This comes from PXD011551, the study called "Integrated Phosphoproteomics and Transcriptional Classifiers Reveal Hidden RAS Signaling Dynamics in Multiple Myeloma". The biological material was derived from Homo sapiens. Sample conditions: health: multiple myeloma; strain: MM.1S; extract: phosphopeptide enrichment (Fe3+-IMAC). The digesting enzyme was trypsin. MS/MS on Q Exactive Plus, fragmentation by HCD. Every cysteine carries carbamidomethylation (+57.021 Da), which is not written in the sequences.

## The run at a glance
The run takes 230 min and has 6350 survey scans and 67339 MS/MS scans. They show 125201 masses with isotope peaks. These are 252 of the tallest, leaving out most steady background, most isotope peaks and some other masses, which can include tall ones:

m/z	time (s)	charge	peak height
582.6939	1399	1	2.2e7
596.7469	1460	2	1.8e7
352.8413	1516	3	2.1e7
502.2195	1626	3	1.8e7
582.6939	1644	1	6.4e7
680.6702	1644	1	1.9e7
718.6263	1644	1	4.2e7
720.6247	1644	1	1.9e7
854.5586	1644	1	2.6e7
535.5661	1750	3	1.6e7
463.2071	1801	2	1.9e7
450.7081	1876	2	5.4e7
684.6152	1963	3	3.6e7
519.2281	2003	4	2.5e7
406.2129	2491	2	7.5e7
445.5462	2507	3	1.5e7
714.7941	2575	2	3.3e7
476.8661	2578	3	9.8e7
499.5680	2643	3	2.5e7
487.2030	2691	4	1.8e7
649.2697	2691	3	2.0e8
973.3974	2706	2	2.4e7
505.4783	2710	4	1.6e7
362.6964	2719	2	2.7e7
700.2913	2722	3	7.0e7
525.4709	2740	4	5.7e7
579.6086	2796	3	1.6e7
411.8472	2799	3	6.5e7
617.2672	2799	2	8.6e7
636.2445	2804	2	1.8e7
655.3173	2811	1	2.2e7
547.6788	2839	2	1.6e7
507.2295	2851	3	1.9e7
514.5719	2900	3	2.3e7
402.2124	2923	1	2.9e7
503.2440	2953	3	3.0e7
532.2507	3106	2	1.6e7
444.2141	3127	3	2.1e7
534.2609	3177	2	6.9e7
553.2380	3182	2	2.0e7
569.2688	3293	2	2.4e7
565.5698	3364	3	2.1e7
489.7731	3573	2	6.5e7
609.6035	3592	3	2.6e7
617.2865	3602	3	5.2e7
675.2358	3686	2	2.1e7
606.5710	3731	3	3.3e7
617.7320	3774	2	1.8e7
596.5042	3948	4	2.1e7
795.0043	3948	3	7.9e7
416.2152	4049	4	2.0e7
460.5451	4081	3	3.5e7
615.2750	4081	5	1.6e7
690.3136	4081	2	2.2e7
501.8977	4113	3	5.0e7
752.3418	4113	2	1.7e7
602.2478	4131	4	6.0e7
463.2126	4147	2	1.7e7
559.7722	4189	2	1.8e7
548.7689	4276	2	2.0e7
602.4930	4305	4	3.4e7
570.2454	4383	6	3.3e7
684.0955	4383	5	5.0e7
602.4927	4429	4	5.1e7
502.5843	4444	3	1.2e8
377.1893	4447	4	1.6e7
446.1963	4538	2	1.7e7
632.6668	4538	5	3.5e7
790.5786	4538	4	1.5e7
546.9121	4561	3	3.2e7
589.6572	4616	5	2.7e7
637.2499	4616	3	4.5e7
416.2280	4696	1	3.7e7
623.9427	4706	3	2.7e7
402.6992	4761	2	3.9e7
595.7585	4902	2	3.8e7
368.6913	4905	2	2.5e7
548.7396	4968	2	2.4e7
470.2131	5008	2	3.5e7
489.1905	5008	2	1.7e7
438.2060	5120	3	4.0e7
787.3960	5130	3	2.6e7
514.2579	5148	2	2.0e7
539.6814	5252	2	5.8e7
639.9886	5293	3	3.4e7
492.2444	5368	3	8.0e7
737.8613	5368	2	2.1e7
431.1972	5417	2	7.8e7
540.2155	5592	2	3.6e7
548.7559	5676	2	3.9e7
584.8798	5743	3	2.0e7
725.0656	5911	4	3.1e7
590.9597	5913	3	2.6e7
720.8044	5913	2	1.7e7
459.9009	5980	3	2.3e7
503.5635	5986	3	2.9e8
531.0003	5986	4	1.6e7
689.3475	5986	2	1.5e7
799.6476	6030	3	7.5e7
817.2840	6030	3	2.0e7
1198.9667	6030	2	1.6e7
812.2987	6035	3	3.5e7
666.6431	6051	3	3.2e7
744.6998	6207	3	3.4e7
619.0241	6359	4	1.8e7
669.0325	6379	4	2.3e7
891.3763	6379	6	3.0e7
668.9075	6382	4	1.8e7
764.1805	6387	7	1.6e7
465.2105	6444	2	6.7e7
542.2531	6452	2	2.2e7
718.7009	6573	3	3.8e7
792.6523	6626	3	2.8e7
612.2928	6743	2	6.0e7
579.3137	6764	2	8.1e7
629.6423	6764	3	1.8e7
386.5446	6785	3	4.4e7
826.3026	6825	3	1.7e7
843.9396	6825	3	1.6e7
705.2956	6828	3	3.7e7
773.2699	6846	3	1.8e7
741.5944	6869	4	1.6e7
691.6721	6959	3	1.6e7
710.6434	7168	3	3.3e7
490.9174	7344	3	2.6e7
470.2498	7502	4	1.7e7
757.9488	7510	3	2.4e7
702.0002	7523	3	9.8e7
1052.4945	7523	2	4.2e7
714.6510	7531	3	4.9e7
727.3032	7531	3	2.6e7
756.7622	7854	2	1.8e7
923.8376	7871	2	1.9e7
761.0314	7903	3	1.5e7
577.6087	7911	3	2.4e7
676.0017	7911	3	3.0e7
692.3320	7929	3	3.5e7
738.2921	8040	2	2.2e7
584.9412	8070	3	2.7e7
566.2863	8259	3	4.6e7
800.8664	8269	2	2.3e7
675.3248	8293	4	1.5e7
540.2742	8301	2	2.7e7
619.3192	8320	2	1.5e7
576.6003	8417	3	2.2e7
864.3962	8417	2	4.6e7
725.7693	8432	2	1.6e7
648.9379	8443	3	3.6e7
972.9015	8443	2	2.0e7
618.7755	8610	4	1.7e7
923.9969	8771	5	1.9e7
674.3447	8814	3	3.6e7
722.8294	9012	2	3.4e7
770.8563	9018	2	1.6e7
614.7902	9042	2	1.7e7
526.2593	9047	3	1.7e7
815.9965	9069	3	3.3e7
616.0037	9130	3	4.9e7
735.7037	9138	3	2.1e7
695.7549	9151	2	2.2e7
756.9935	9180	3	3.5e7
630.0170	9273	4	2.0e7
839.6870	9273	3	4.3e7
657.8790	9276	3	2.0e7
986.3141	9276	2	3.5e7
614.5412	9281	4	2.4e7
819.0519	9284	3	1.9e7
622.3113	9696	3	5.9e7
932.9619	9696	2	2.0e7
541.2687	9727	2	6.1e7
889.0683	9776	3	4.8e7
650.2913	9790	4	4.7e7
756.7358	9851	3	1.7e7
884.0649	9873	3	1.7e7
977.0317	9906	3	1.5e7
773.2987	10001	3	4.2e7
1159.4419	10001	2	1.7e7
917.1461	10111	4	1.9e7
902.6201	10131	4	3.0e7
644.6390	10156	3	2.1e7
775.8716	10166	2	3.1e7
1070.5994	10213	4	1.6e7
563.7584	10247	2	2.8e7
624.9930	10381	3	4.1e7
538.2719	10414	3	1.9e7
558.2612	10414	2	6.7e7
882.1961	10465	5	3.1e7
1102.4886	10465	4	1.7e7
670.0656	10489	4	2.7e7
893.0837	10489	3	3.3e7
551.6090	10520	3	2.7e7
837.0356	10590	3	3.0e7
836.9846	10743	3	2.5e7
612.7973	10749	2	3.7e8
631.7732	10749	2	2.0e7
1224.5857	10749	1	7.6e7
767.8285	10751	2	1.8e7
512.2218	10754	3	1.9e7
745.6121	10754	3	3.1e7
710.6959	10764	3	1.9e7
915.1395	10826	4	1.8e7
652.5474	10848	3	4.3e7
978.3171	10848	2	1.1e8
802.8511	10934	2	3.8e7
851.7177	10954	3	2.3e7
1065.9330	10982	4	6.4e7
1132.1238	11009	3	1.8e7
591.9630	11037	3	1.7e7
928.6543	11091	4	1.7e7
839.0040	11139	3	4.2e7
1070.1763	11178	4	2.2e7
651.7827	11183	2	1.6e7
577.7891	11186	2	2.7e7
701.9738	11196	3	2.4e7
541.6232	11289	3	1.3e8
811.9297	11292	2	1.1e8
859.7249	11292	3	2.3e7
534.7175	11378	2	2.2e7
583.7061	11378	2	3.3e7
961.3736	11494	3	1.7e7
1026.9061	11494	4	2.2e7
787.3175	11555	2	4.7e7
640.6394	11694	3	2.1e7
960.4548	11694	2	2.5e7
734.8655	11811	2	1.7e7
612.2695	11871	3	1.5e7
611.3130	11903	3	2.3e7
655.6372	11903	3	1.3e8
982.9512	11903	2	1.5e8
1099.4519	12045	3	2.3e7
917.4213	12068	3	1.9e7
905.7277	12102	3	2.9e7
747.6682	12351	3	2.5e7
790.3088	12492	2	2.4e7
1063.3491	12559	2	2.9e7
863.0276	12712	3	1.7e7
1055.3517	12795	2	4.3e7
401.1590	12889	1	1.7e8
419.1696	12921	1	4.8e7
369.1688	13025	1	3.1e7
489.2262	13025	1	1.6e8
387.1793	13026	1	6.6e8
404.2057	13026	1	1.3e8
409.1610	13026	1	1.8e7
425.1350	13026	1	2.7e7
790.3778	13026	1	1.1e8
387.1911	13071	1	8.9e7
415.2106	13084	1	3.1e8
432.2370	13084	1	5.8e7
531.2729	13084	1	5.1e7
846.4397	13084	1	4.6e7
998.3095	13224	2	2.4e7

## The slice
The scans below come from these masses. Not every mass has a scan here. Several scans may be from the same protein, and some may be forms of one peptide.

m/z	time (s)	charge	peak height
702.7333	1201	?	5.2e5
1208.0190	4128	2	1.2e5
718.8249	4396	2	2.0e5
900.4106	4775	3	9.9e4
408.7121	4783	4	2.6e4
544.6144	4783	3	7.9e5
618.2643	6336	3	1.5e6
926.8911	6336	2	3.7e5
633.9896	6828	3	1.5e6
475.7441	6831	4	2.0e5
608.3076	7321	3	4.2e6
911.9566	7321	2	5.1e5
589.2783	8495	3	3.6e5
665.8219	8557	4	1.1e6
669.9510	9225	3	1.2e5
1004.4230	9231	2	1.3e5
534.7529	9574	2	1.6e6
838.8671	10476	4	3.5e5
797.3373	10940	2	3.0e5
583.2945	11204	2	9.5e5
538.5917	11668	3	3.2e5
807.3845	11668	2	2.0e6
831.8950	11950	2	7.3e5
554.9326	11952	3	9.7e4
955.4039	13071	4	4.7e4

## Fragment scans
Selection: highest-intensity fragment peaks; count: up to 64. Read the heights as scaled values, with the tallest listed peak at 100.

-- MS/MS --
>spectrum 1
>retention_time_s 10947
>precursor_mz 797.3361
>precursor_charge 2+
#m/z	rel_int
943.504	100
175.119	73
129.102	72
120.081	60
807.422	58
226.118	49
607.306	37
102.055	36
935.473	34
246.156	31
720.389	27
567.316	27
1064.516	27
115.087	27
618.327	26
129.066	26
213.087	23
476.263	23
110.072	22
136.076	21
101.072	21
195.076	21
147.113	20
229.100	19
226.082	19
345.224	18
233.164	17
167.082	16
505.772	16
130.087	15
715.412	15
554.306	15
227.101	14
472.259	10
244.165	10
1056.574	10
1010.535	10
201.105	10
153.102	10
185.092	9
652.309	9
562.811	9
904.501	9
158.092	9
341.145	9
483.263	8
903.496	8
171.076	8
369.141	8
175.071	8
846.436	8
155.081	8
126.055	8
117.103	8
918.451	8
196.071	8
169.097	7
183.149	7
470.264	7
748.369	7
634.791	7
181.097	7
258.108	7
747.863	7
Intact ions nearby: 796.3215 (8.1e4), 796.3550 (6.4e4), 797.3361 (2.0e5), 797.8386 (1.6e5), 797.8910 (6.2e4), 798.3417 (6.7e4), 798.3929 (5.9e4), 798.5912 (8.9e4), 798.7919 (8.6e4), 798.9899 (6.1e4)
Interpretation: SSSS[Phospho]TEQSLMMGLR (confidence 45%); else SSS[Phospho]STEQSLMMGLR (confidence 25%); else SSSST[Phospho]EQSLMMGLR (confidence 20%)
Fragment assignments, assuming the first:
ion	m/z
y1	175.119
y7	807.422
y5	607.306
E immonium	102.055
y8	935.473
y6	720.389
y9	1064.516
y4	476.263
Q immonium	101.072
y3	345.224
y1-NH3	158.092
b2	175.071
y8-NH3	918.451

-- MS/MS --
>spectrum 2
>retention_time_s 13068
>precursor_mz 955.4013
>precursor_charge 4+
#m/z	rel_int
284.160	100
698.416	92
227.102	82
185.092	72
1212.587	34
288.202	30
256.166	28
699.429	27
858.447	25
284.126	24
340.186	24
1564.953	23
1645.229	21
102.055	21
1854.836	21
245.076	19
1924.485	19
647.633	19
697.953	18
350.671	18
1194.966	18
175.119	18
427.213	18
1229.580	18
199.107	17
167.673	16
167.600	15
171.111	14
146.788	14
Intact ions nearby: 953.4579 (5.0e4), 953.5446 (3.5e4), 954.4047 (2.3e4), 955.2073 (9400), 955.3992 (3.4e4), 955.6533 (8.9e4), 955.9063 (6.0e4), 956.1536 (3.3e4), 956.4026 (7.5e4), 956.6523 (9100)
Interpretation: [Acetyl]-AAVFDLDLETEEGS[Phospho]EGEGEPELS[Phospho]PADACPLAELR (confidence 35%); else [Acetyl]-AAVFDLDLET[Phospho]EEGSEGEGEPELS[Phospho]PADACPLAELR (confidence 20%)
Fragment assignments, assuming the first:
ion	m/z
b3	284.160
y6	698.416
internal-EP	227.102
b2	185.092
y2	288.202
a3	256.166
y7	858.447
internal-PEL	340.186
E immonium	102.055
y1	175.119
internal-EP-CO	199.107
internal-AV	171.111

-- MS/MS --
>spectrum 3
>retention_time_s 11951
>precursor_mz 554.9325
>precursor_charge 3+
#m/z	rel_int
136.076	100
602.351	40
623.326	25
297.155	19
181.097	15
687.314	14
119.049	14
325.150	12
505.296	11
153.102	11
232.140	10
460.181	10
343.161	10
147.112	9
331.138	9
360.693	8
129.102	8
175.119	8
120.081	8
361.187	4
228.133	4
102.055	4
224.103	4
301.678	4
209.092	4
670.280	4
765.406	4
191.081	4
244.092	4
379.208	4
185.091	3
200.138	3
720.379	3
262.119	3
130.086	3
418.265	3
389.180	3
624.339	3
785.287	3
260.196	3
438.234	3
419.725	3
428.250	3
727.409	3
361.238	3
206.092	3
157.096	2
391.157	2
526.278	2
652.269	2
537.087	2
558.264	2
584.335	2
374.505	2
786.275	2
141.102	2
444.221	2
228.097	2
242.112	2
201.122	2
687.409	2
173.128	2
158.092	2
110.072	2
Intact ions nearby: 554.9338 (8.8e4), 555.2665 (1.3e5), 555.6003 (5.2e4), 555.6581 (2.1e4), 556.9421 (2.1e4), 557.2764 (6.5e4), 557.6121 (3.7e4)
Interpretation: NLS[Phospho]FNELYPSGTLK (confidence 99%)
Fragment assignments:
ion	m/z
Y immonium	136.076
y6	602.351
b3-H3PO4	297.155
b6-H3PO4	687.314
y5	505.296
internal-PSGT	343.161
y1	147.112
y1-H2O	129.102
F immonium	120.081
b2	228.133
E immonium	102.055
internal-PSG-H2O	224.103
y6++	301.678
y7	765.406
internal-NE	244.092
internal-PS	185.091
a2	200.138
internal-FN	262.119
y1-NH3	130.086
y4	418.265
b6	785.287
y2	260.196
internal-PS-CO	157.096
internal-FNE	391.157
b5-H3PO4	558.264
y6-H2O	584.335
b4-H3PO4	444.221
internal-PSG	242.112
y4-NH3++	201.122

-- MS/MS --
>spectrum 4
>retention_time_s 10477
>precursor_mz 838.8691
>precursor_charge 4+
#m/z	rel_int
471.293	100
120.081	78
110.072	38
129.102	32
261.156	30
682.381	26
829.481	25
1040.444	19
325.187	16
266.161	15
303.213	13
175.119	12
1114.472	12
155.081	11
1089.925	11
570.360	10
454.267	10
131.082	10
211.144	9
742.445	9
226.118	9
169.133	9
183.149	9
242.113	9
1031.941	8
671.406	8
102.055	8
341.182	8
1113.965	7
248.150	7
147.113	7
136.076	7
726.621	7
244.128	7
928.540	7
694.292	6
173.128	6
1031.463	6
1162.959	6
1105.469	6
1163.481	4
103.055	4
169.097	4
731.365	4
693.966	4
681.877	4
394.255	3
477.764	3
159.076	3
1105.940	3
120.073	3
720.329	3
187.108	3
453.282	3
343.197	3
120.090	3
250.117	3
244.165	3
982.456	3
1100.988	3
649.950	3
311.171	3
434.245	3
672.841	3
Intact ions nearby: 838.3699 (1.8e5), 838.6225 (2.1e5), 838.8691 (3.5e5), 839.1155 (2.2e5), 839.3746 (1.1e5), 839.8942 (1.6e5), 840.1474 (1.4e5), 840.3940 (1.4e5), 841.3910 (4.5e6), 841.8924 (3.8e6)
Interpretation: HKKPVNYSQFDHS[Phospho]DS[Phospho]DDDFVSATVPLNK isolated at M+2 (confidence 70%); else HKKPVNYS[Phospho]QFDHS[Phospho]DSDDDFVSATVPLNK isolated at M+2 (confidence 5%); else HKKPVNYS[Phospho]QFDHSDS[Phospho]DDDFVSATVPLNK isolated at M+2 (confidence 5%)
Fragment assignments, assuming the first:
ion	m/z
y4	471.293
F immonium	120.081
H immonium	110.072
y1-H2O	129.102
y2	261.156
y8	829.481
internal-PLN	325.187
b2	266.161
y5	570.360
y4-NH3	454.267
y2++	131.082
internal-PL	211.144
y7	742.445
internal-PL-CO	183.149
y6	671.406
b2-H2O	248.150
y1	147.113
Y immonium	136.076
y2-NH3	244.128
y9	928.540
b19-H3PO4++	1162.959
internal-VS-H2O	169.097
b3	394.255
b8++	477.764
internal-SA	159.076
internal-VS	187.108
y4-H2O	453.282
internal-PVN	311.171
b7++	434.245
b11++	672.841

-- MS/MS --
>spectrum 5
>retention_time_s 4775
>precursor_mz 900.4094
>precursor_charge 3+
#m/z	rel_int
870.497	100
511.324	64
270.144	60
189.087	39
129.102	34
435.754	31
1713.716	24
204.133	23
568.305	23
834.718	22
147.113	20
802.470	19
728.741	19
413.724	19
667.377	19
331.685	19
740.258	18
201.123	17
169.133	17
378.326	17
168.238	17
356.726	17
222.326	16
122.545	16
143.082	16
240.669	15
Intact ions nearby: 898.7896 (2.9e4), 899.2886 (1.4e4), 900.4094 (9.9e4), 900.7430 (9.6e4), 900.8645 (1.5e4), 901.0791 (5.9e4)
Interpretation: STVTGERQS[Phospho]GDGQESTEPVENKVGK (confidence 25%); else STVTGERQSGDGQES[Phospho]TEPVENKVGK (confidence 20%); else STVT[Phospho]GERQSGDGQESTEPVENKVGK (confidence 5%); else STVTGERQSGDGQEST[Phospho]EPVENKVGK (confidence 5%)
Fragment assignments, assuming the first:
ion	m/z
y8	870.497
b3-H2O	270.144
b2	189.087
y1-H2O	129.102
y8++	435.754
y2	204.133
internal-PVENK	568.305
y1	147.113
internal-PVENKV	667.377

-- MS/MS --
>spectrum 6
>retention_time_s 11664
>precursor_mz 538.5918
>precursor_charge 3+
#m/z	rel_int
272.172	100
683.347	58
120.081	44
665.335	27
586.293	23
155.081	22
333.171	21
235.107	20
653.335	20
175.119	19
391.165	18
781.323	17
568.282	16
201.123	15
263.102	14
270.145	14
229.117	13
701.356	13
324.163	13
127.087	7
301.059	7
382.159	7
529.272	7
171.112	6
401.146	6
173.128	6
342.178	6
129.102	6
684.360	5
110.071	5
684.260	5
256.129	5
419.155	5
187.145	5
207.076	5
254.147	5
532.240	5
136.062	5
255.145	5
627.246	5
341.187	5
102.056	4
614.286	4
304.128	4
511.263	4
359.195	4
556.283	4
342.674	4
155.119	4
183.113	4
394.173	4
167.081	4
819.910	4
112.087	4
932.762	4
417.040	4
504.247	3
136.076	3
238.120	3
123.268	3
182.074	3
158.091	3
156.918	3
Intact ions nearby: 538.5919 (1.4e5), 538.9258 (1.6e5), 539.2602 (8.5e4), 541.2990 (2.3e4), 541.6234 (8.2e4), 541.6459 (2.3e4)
Interpretation: IDFSSIAVPGTSS[Phospho]PR (confidence 80%); else IDFSSIAVPGTS[Phospho]SPR (confidence 10%); else IDFSSIAVPGT[Phospho]SSPR (confidence 5%)
Fragment assignments, assuming the first:
ion	m/z
y2	272.172
y7-H3PO4	683.347
F immonium	120.081
y6-H3PO4	586.293
internal-PG	155.081
internal-FS	235.107
y1	175.119
y7++	391.165
y7	781.323
a2	201.123
internal-DF	263.102
b2	229.117
internal-PG-CO	127.087
y7-H2O++	382.159
y5-H3PO4	529.272
internal-AV	171.112
y7-H3PO4++	342.178
internal-PGT	256.129
internal-VPG	254.147
b5-H2O	532.240
y2-NH3	255.145
y5	627.246
R-NH3 immonium	112.087
internal-PGT-H2O	238.120
y1-NH3	158.091

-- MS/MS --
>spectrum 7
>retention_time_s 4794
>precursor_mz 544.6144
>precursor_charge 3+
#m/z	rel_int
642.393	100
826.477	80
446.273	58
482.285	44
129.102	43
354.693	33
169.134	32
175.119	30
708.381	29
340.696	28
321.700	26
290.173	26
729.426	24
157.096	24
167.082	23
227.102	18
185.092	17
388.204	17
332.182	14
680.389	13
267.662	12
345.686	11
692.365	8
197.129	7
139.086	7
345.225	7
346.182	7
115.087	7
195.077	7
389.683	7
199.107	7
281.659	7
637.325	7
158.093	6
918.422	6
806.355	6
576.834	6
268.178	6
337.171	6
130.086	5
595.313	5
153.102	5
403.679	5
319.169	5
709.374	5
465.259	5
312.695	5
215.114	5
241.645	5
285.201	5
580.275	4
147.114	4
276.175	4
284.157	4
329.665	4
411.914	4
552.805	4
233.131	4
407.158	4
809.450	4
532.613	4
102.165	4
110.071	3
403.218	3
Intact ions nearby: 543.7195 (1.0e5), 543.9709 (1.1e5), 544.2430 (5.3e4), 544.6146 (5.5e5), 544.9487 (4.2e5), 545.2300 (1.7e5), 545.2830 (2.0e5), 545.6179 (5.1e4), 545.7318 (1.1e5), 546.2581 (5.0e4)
Interpretation: KRQS[Phospho]PEPSPVTLGR (confidence 99%)
Fragment assignments:
ion	m/z
y6	642.393
y8	826.477
y4	446.273
b4-H3PO4	482.285
b6-H3PO4++	354.693
internal-PV-CO	169.134
y1	175.119
b6-H3PO4	708.381
y6++	321.700
b5-H3PO4++	290.173
y7	729.426
internal-PS-CO	157.096
internal-PS-H2O	167.082
internal-PE	227.102
internal-PS	185.092
internal-PV	197.129
y3	345.225
internal-PE-CO	199.107
y1-NH3	158.093
b6	806.355
b2-NH3	268.178
b11-H3PO4++	595.313
b6++	403.679
y6-H2O++	312.695
y2-NH3	215.114
b4-H3PO4++	241.645
b2	285.201
y8-NH3	809.450
b7-H3PO4++	403.218

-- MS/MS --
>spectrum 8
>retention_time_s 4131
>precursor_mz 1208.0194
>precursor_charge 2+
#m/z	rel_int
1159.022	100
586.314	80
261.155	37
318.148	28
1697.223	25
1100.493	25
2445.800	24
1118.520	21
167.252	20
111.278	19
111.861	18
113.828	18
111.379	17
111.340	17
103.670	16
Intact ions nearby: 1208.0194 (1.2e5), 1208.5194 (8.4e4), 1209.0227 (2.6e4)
Interpretation: S[Phospho]TVTGERQSGDGQESTEPVENK (confidence 15%); else STVTGERQSGDGQES[Phospho]TEPVENK (confidence 15%); else STVTGERQS[Phospho]GDGQESTEPVENK (confidence 10%); else ST[Phospho]VTGERQSGDGQESTEPVENK (confidence 10%)
Fragment assignments, assuming the first:
ion	m/z
parent-H3PO4++	1159.022
y5	586.314
y2	261.155
b11-H3PO4	1100.493

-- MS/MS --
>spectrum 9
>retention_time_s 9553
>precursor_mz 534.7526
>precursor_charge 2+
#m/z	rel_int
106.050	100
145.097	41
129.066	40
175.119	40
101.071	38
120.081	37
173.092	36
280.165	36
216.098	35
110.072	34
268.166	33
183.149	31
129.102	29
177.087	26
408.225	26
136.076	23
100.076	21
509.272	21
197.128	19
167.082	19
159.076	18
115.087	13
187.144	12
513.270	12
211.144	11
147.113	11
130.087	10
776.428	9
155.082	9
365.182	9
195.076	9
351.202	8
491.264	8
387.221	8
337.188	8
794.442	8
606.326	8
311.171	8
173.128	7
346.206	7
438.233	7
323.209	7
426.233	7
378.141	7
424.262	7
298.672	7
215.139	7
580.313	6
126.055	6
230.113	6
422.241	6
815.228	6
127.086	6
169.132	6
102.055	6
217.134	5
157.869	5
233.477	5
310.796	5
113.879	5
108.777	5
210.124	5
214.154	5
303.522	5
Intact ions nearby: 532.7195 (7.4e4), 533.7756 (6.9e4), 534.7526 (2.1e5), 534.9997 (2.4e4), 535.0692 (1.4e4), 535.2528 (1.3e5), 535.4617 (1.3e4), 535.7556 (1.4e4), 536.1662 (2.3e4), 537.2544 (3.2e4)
Interpretation: no peptide assigned

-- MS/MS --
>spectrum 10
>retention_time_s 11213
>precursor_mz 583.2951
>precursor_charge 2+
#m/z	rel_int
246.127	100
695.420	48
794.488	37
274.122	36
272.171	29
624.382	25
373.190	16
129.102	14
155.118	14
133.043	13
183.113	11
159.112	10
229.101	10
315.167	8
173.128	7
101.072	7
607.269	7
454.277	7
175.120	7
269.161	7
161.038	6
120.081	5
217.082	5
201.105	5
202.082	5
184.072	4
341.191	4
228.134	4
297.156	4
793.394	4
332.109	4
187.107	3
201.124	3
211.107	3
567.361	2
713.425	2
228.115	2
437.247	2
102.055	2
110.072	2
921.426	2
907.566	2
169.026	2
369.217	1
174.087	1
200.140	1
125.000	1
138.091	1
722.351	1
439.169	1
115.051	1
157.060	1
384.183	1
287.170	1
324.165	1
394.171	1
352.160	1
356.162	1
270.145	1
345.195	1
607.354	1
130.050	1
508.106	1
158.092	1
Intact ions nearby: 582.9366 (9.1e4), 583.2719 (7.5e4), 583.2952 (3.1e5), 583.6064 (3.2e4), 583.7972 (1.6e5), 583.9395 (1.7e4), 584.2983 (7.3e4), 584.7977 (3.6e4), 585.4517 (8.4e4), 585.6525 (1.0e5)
Interpretation: CLVAGLLS[Phospho]PR (confidence 99%)
Fragment assignments:
ion	m/z
a2	246.127
y7-H3PO4	695.420
y8-H3PO4	794.488
b2	274.122
y2	272.171
y6-H3PO4	624.382
b3	373.190
a1	133.043
y4-H3PO4	454.277
y1	175.120
y3-H3PO4	341.191
internal-VAG	228.134
y7	793.394
y5-H3PO4	567.361
y9-H3PO4	907.566
y6	722.351
y3	439.169
y5-H2O++	324.165
internal-LLS[Phospho]	394.171
a3	345.195
y1-NH3	158.092

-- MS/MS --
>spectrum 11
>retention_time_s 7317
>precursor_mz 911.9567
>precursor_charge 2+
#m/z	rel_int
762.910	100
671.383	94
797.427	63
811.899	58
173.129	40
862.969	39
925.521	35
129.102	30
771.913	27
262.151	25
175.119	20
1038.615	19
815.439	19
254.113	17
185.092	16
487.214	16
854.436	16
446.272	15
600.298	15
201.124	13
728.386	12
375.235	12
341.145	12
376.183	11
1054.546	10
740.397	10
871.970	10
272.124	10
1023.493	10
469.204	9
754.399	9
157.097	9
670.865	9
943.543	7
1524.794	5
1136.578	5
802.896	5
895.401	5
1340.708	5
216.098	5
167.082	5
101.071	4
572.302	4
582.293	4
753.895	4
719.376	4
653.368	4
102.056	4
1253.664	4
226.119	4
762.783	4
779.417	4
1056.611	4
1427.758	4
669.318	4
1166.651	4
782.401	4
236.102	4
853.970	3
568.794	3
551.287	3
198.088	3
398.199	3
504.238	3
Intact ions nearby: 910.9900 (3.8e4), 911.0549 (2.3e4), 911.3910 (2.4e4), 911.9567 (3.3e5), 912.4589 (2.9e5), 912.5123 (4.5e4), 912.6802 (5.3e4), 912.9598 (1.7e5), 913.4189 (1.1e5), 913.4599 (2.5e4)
Interpretation: SLPSSSQLKGS[Phospho]PQAISR (confidence 99%)
Fragment assignments:
ion	m/z
y15-H3PO4++	762.910
y6	671.383
y8-H3PO4	797.427
y15++	811.899
a2	173.129
parent-H3PO4++	862.969
y9-H3PO4	925.521
y2	262.151
y1	175.119
internal-PSS-H2O	254.113
internal-PS	185.092
internal-PSSSQ	487.214
y4	446.272
internal-PSSSQL	600.298
b2	201.124
y3	375.235
b11-H3PO4	1054.546
y7-H3PO4	740.397
internal-PSS	272.124
y9	1023.493
internal-PS-CO	157.097
y13-H3PO4++	670.865
y10	1136.578
y15-H2O++	802.896
y8	895.401
internal-SQ	216.098
internal-PS-H2O	167.082
Q immonium	101.071
y6-H2O	653.368
internal-PQ	226.119
y14-H3PO4	1427.758
b7-H2O	669.318
b8-H2O	782.401
y10++	568.794
internal-SQ-H2O	198.088

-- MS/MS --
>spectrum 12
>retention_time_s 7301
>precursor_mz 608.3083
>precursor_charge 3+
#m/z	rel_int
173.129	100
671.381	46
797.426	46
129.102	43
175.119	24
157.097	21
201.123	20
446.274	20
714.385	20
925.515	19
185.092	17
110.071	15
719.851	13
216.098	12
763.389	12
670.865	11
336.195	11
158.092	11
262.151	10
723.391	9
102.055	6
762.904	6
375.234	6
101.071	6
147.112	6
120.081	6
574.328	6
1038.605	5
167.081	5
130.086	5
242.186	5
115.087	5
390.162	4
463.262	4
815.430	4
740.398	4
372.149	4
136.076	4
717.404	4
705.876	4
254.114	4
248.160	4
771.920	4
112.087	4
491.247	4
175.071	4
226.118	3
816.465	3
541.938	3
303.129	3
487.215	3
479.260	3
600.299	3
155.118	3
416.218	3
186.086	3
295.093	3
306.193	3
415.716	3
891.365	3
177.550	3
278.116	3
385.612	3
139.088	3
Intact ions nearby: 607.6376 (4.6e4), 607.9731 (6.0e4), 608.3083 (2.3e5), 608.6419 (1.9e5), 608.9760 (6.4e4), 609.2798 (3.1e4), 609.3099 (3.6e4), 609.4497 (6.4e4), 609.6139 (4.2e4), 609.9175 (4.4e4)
Same neutral mass as scan 11, at another charge and at about the same time. Recurring here: scan 11's b2, y1, y2, y3, y4 and y6.
Interpretation: SLPSSSQLKGS[Phospho]PQAISR (confidence 99%)
Fragment assignments:
ion	m/z
a2	173.129
y6	671.381
y8-H3PO4	797.426
y1	175.119
internal-PS-CO	157.097
b2	201.123
y4	446.274
y14-H3PO4++	714.385
y9-H3PO4	925.515
internal-PS	185.092
y13++	719.851
internal-SQ	216.098
y13-H3PO4++	670.865
y6++	336.195
y1-NH3	158.092
y2	262.151
y15-H3PO4++	762.904
y3	375.234
Q immonium	101.071
y5	574.328
y10-H3PO4	1038.605
internal-PS-H2O	167.081
internal-LK	242.186
internal-SSSQ	390.162
y9-H3PO4++	463.262
y7-H3PO4	740.398
R-NH3 immonium	112.087
internal-SS	175.071
internal-PQ	226.118
internal-SSQ	303.129
internal-PSSSQ	487.215
internal-PSSSQL	600.299

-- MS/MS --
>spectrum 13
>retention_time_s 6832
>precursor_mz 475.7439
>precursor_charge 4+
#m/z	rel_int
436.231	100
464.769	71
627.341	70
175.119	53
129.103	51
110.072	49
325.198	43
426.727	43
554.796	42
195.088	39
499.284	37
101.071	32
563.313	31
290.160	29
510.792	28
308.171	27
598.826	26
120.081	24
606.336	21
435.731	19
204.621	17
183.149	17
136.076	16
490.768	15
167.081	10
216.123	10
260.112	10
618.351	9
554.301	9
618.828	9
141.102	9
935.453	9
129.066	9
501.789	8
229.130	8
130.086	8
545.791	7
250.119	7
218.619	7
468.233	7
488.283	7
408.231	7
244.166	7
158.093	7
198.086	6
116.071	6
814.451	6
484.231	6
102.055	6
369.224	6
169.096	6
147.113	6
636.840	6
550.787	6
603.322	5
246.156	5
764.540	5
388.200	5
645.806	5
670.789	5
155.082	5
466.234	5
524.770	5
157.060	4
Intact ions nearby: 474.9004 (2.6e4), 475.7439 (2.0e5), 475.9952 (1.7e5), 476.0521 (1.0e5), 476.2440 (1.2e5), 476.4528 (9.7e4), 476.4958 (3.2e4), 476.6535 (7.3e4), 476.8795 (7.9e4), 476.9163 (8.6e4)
Interpretation: HGLQLGAQS[Phospho]PGRGTTLAR (confidence 99%)
Fragment assignments:
ion	m/z
b4	436.231
y9++	464.769
y13-H3PO4++	627.341
y1	175.119
H immonium	110.072
b2	195.088
y10-H3PO4++	499.284
Q immonium	101.071
y11-H3PO4++	563.313
b3-H2O	290.160
b3	308.171
y12-H3PO4++	598.826
b6	606.336
y6	618.351
internal-GA	129.066
y2-NH3	229.130
b4++	218.619
y1-NH3	158.093
y8-NH3	814.451
y2	246.156
internal-PG	155.082

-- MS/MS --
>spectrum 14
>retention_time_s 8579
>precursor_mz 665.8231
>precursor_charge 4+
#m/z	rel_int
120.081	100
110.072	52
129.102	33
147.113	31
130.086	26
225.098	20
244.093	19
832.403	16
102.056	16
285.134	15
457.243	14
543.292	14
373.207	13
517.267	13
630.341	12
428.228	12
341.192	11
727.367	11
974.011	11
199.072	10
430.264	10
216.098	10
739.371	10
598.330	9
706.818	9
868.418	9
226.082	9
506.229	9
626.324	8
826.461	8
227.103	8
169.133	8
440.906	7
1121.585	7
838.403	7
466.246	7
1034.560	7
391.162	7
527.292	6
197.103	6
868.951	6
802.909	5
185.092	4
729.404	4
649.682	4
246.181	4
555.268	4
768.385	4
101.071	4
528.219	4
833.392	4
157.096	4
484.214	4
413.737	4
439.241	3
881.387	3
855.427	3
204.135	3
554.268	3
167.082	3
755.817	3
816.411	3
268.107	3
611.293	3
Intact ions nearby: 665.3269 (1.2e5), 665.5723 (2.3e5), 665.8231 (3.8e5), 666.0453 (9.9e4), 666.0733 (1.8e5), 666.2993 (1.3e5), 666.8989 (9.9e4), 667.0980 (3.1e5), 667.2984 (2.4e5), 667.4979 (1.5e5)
Interpretation: RLEQTSVRDPS[Phospho]PEADAPVLGSPEK isolated at M+2 (confidence 85%)
Fragment assignments:
ion	m/z
y1-H2O	129.102
y1	147.113
y1-NH3	130.086
b15-H3PO4++	832.403
E immonium	102.056
b9++	543.292
y3	373.207
y5	517.267
y6	630.341
b13-H3PO4++	739.371
b11-H3PO4++	626.324
y8	826.461
b4	527.292
y7	729.404
Q immonium	101.071
y8++	413.737
b15++	881.387

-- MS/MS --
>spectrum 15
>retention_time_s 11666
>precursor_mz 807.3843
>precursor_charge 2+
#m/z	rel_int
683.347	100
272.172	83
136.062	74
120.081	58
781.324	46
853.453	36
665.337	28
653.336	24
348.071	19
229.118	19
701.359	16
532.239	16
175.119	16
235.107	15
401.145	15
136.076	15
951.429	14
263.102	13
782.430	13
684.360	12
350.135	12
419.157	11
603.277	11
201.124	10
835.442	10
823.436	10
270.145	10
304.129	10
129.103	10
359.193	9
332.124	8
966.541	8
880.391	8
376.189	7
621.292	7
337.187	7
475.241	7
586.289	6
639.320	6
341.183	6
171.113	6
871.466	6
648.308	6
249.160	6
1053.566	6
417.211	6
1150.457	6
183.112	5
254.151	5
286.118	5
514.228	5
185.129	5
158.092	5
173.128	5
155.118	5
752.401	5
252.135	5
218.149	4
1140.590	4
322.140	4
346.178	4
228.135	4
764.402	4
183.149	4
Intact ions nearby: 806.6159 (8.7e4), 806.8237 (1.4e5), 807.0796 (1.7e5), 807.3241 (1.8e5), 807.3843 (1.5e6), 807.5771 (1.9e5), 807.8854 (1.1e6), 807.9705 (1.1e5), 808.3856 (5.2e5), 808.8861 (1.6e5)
Interpretation: IDFSSIAVPGTSS[Phospho]PR (confidence 90%); else IDFSSIAVPGTS[Phospho]SPR (confidence 5%)
Fragment assignments, assuming the first:
ion	m/z
y7-H3PO4	683.347
y2	272.172
F immonium	120.081
y7	781.324
y9-H3PO4	853.453
b2	229.118
b5-H2O	532.239
y1	175.119
internal-FS	235.107
y9	951.429
internal-DF	263.102
internal-DFS	350.135
a2	201.124
internal-FSS-H2O	304.129
internal-SSIA	359.193
internal-DFS-H2O	332.124
y10-H3PO4	966.541
y8	880.391
b3	376.189
y6-H3PO4	586.289
internal-AV	171.113
y11-H3PO4	1053.566
internal-VPG	254.151
internal-IA	185.129
y1-NH3	158.092
y12-H3PO4	1140.590
internal-FSS	322.140

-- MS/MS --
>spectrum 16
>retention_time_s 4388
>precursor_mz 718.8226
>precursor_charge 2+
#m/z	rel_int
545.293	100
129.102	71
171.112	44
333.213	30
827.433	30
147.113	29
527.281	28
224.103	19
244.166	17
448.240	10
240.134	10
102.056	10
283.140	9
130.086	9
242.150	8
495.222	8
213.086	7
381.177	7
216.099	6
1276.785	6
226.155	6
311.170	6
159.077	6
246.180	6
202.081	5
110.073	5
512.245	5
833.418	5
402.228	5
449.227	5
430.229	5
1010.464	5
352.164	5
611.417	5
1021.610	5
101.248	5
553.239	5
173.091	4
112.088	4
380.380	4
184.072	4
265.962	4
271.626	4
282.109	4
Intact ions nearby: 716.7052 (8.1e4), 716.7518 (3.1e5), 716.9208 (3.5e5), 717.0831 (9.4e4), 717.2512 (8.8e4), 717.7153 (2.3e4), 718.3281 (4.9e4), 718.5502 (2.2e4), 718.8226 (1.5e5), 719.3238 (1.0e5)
Interpretation: unassigned

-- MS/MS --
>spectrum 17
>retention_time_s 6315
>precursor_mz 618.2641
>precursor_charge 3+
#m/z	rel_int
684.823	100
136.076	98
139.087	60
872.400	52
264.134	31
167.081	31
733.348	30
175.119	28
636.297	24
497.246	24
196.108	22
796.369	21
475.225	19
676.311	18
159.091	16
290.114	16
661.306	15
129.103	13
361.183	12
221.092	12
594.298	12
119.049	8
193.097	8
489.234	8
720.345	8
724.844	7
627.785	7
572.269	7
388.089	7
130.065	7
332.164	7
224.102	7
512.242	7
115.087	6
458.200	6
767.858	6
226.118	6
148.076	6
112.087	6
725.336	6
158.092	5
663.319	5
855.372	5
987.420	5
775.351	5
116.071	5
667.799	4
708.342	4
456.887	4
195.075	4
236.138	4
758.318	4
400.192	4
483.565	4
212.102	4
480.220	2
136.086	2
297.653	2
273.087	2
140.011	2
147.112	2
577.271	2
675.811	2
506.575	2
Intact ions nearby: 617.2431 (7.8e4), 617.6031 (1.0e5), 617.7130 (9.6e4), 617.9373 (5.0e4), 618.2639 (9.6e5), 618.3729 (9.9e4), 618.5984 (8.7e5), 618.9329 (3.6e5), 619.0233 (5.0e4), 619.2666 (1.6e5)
Interpretation: YGS[Phospho]PPQRDPNWNGER (confidence 99%)
Fragment assignments:
ion	m/z
y11++	684.823
Y immonium	136.076
y7	872.400
y12++	733.348
y1	175.119
y10++	636.297
internal-PQRD	497.246
y14-H3PO4++	796.369
y4	475.225
y11-NH3++	676.311
W immonium	159.091
b3-H3PO4	290.114
y5	661.306
y3	361.183
b2	221.092
internal-PPQRD	594.298
a2	193.097
y12+++	489.234
y12-NH3++	724.844
y10-NH3++	627.785
y9++	572.269
b3	388.089
y4-NH3	458.200
y13-H3PO4++	767.858
internal-PQ	226.118
R-NH3 immonium	112.087
y1-NH3	158.092
y7-NH3	855.372
y8	987.420
y6	775.351
internal-PQRDPN	708.342
y6-NH3	758.318
internal-QRD	400.192
internal-PN	212.102
y11-H2O++	675.811

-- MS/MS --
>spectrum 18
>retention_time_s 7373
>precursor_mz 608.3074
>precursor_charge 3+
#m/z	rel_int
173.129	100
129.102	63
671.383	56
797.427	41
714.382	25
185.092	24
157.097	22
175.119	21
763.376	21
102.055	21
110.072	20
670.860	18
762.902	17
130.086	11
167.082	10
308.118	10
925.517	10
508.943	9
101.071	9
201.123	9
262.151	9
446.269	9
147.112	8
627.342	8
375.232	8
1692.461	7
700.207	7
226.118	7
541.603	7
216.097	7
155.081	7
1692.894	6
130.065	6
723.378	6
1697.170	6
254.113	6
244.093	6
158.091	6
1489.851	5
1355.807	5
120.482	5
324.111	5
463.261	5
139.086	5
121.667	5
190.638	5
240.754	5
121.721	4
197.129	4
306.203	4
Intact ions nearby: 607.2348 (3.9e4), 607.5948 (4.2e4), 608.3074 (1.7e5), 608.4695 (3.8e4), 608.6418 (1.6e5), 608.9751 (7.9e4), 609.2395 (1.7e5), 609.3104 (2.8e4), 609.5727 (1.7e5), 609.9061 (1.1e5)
The same neutral mass as scan 11, at another charge. Shared peaks include that scan's b2, y1, y2, y3, y4 and y6.
Interpretation: SLPSSSQLKGS[Phospho]PQAISR (confidence 99%)
Fragment assignments:
ion	m/z
a2	173.129
y6	671.383
y8-H3PO4	797.427
y14-H3PO4++	714.382
internal-PS	185.092
internal-PS-CO	157.097
y1	175.119
y14++	763.376
y13-H3PO4++	670.860
y15-H3PO4++	762.902
internal-PS-H2O	167.082
y9-H3PO4	925.517
Q immonium	101.071
b2	201.123
y2	262.151
y4	446.269
y3	375.232
internal-PQ	226.118
y15+++	541.603
internal-SQ	216.097
y1-NH3	158.091
y9-H3PO4++	463.261

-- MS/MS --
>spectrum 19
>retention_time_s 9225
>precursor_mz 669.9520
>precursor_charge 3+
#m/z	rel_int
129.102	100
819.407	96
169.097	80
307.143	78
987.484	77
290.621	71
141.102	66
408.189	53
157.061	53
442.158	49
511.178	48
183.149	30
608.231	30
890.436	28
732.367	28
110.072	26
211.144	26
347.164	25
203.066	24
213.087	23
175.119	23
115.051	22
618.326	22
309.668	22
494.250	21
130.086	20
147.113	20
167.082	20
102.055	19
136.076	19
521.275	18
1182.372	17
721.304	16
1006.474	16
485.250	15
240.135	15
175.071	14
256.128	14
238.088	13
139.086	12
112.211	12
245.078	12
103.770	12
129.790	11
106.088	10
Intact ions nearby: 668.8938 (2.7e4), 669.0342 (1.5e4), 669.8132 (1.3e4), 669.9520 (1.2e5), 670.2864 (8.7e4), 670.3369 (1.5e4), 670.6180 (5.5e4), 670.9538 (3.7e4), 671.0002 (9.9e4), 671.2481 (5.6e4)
Interpretation: SDPDGGDS[Phospho]PLPASGGPLTCK (confidence 98%)
Fragment assignments:
ion	m/z
y1-H2O	129.102
y8	819.407
internal-PA	169.097
y2	307.143
y10	987.484
internal-PA-CO	141.102
y3	408.189
internal-PDGGD	442.158
b6-H2O	511.178
internal-PL-CO	183.149
y9	890.436
y7	732.367
internal-PL	211.144
b2	203.066
internal-DP	213.087
internal-GG	115.051
y5	618.326
y5++	309.668
y10++	494.250
y1-NH3	130.086
y1	147.113
y4	521.275
y10-H2O++	485.250
a2	175.071
internal-PAS	256.128

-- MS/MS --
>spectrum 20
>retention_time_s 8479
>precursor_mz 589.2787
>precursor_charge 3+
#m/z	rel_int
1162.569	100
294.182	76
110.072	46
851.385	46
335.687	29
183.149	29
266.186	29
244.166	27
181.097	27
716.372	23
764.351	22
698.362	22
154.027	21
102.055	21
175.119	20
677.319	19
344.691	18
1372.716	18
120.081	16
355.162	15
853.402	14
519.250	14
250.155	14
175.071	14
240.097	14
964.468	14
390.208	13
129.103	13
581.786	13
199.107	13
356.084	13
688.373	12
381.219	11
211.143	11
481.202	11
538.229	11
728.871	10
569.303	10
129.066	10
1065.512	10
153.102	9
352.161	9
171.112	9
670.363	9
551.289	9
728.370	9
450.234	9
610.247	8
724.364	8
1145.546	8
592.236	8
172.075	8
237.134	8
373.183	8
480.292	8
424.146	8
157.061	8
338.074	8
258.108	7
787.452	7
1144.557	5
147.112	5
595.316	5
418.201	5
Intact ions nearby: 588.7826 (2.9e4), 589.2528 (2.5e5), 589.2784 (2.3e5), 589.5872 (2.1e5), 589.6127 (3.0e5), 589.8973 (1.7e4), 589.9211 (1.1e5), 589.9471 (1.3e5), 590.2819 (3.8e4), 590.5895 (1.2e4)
Interpretation: ETRIS[Phospho]FVEEDVHPK (confidence 65%); else ET[Phospho]RISFVEEDVHPK (confidence 30%)
Fragment assignments, assuming the first:
ion	m/z
H immonium	110.072
y2	244.166
b6-H3PO4	716.372
a1	102.055
F immonium	120.081
y7	853.402
y1-H2O	129.103
y3	381.219
b5-H3PO4	569.303
y6	724.364
y4	480.292
y1	147.112
y5	595.316
y7-H2O++	418.201

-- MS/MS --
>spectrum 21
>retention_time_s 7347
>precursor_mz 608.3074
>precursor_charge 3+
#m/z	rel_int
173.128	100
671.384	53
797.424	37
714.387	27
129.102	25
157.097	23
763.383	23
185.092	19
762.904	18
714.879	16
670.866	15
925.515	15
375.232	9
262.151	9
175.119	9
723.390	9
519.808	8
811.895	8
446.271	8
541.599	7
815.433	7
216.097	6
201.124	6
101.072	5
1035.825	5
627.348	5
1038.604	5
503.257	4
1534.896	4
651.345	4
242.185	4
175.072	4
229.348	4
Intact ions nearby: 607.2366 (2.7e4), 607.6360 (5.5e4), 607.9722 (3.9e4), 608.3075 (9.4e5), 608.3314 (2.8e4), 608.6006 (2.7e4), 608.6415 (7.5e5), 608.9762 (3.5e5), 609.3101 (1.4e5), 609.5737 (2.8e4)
The same precursor as scan 18 and at about the same time. Recurring here: that scan's b2, y1, y2, y3, y4, y6, y14++ and y15+++.
Interpretation: SLPSSSQLKGS[Phospho]PQAISR (confidence 99%)
Fragment assignments:
ion	m/z
a2	173.128
y6	671.384
y8-H3PO4	797.424
y14-H3PO4++	714.387
internal-PS-CO	157.097
y14++	763.383
internal-PS	185.092
y15-H3PO4++	762.904
y13-H3PO4++	670.866
y9-H3PO4	925.515
y3	375.232
y2	262.151
y1	175.119
y10-H3PO4++	519.808
y15++	811.895
y4	446.271
y15+++	541.599
internal-SQ	216.097
b2	201.124
Q immonium	101.072
y12-H3PO4++	627.348
y10-H3PO4	1038.604
internal-LK	242.185
internal-SS	175.072

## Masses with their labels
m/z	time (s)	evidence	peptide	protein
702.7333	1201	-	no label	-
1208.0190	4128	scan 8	S[Phospho]TVTGERQSGDGQESTEPVENK (only a guess)	CASC3, if the peptide is right
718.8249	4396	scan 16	no label	-
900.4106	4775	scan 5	STVTGERQS[Phospho]GDGQESTEPVENKVGK (only a guess)	CASC3, if the peptide is right
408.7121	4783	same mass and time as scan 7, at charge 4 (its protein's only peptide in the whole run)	KRQS[Phospho]PEPSPVTLGR	BAZ1A (rests on one peptide)
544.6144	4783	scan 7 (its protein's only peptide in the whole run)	KRQS[Phospho]PEPSPVTLGR	BAZ1A (rests on one peptide)
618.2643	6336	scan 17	YGS[Phospho]PPQRDPNWNGER	CASC3
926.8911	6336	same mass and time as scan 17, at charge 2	YGS[Phospho]PPQRDPNWNGER	CASC3
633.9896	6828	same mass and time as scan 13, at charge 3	HGLQLGAQS[Phospho]PGRGTTLAR	ZNF687
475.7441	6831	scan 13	HGLQLGAQS[Phospho]PGRGTTLAR	ZNF687
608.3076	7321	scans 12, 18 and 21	SLPSSSQLKGS[Phospho]PQAISR	AHCTF1
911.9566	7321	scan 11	SLPSSSQLKGS[Phospho]PQAISR	AHCTF1
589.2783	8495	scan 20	ETRIS[Phospho]FVEEDVHPK (site uncertain)	AHCTF1
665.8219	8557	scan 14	RLEQTSVRDPS[Phospho]PEADAPVLGSPEK isolated at M+2	CASC3
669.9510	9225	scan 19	SDPDGGDS[Phospho]PLPASGGPLTCK	ZNF687
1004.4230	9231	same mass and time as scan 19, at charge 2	SDPDGGDS[Phospho]PLPASGGPLTCK	ZNF687
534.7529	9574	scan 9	no label	-
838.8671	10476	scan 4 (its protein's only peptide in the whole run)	HKKPVNYSQFDHS[Phospho]DS[Phospho]DDDFVSATVPLNK isolated at M+2 (site uncertain)	RAD51AP1 (rests on one peptide)
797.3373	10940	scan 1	SSSS[Phospho]TEQSLMMGLR (site uncertain)	ZNF687
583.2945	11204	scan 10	CLVAGLLS[Phospho]PR	AHCTF1
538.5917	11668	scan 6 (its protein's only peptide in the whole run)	IDFSSIAVPGTSS[Phospho]PR (site uncertain)	DDI2 (rests on one peptide)
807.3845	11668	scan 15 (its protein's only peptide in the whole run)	IDFSSIAVPGTSS[Phospho]PR (site uncertain)	DDI2 (rests on one peptide)
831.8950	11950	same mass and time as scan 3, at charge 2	NLS[Phospho]FNELYPSGTLK	AHCTF1
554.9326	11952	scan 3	NLS[Phospho]FNELYPSGTLK	AHCTF1
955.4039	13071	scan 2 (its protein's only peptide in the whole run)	[Acetyl]-AAVFDLDLETEEGS[Phospho]EGEGEPELS[Phospho]PADACPLAELR (only a guess)	RPS6KB2, if the peptide is right (rests on one peptide)

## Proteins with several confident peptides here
- Scans 1, 13 and 19: 3 peptides of Zinc finger protein 687 (ZNF687, Q8N1G0). These scans cover residues 1049-1066, 1116-1129 and 1184-1203 of its 1237 residues.
- Scans 3, 10, 11, 12, 18, 20 and 21: 4 peptides of Protein ELYS (AHCTF1, Q8WYP5). These scans cover residues 521-530, 1150-1166, 1228-1241 and 1539-1552 of its 2266 residues.
- Scans 14 and 17: 2 peptides of Protein CASC3 (CASC3, O15234). These scans cover residues 263-277 and 353-376 of its 703 residues. Scans 5 and 8 may belong here too.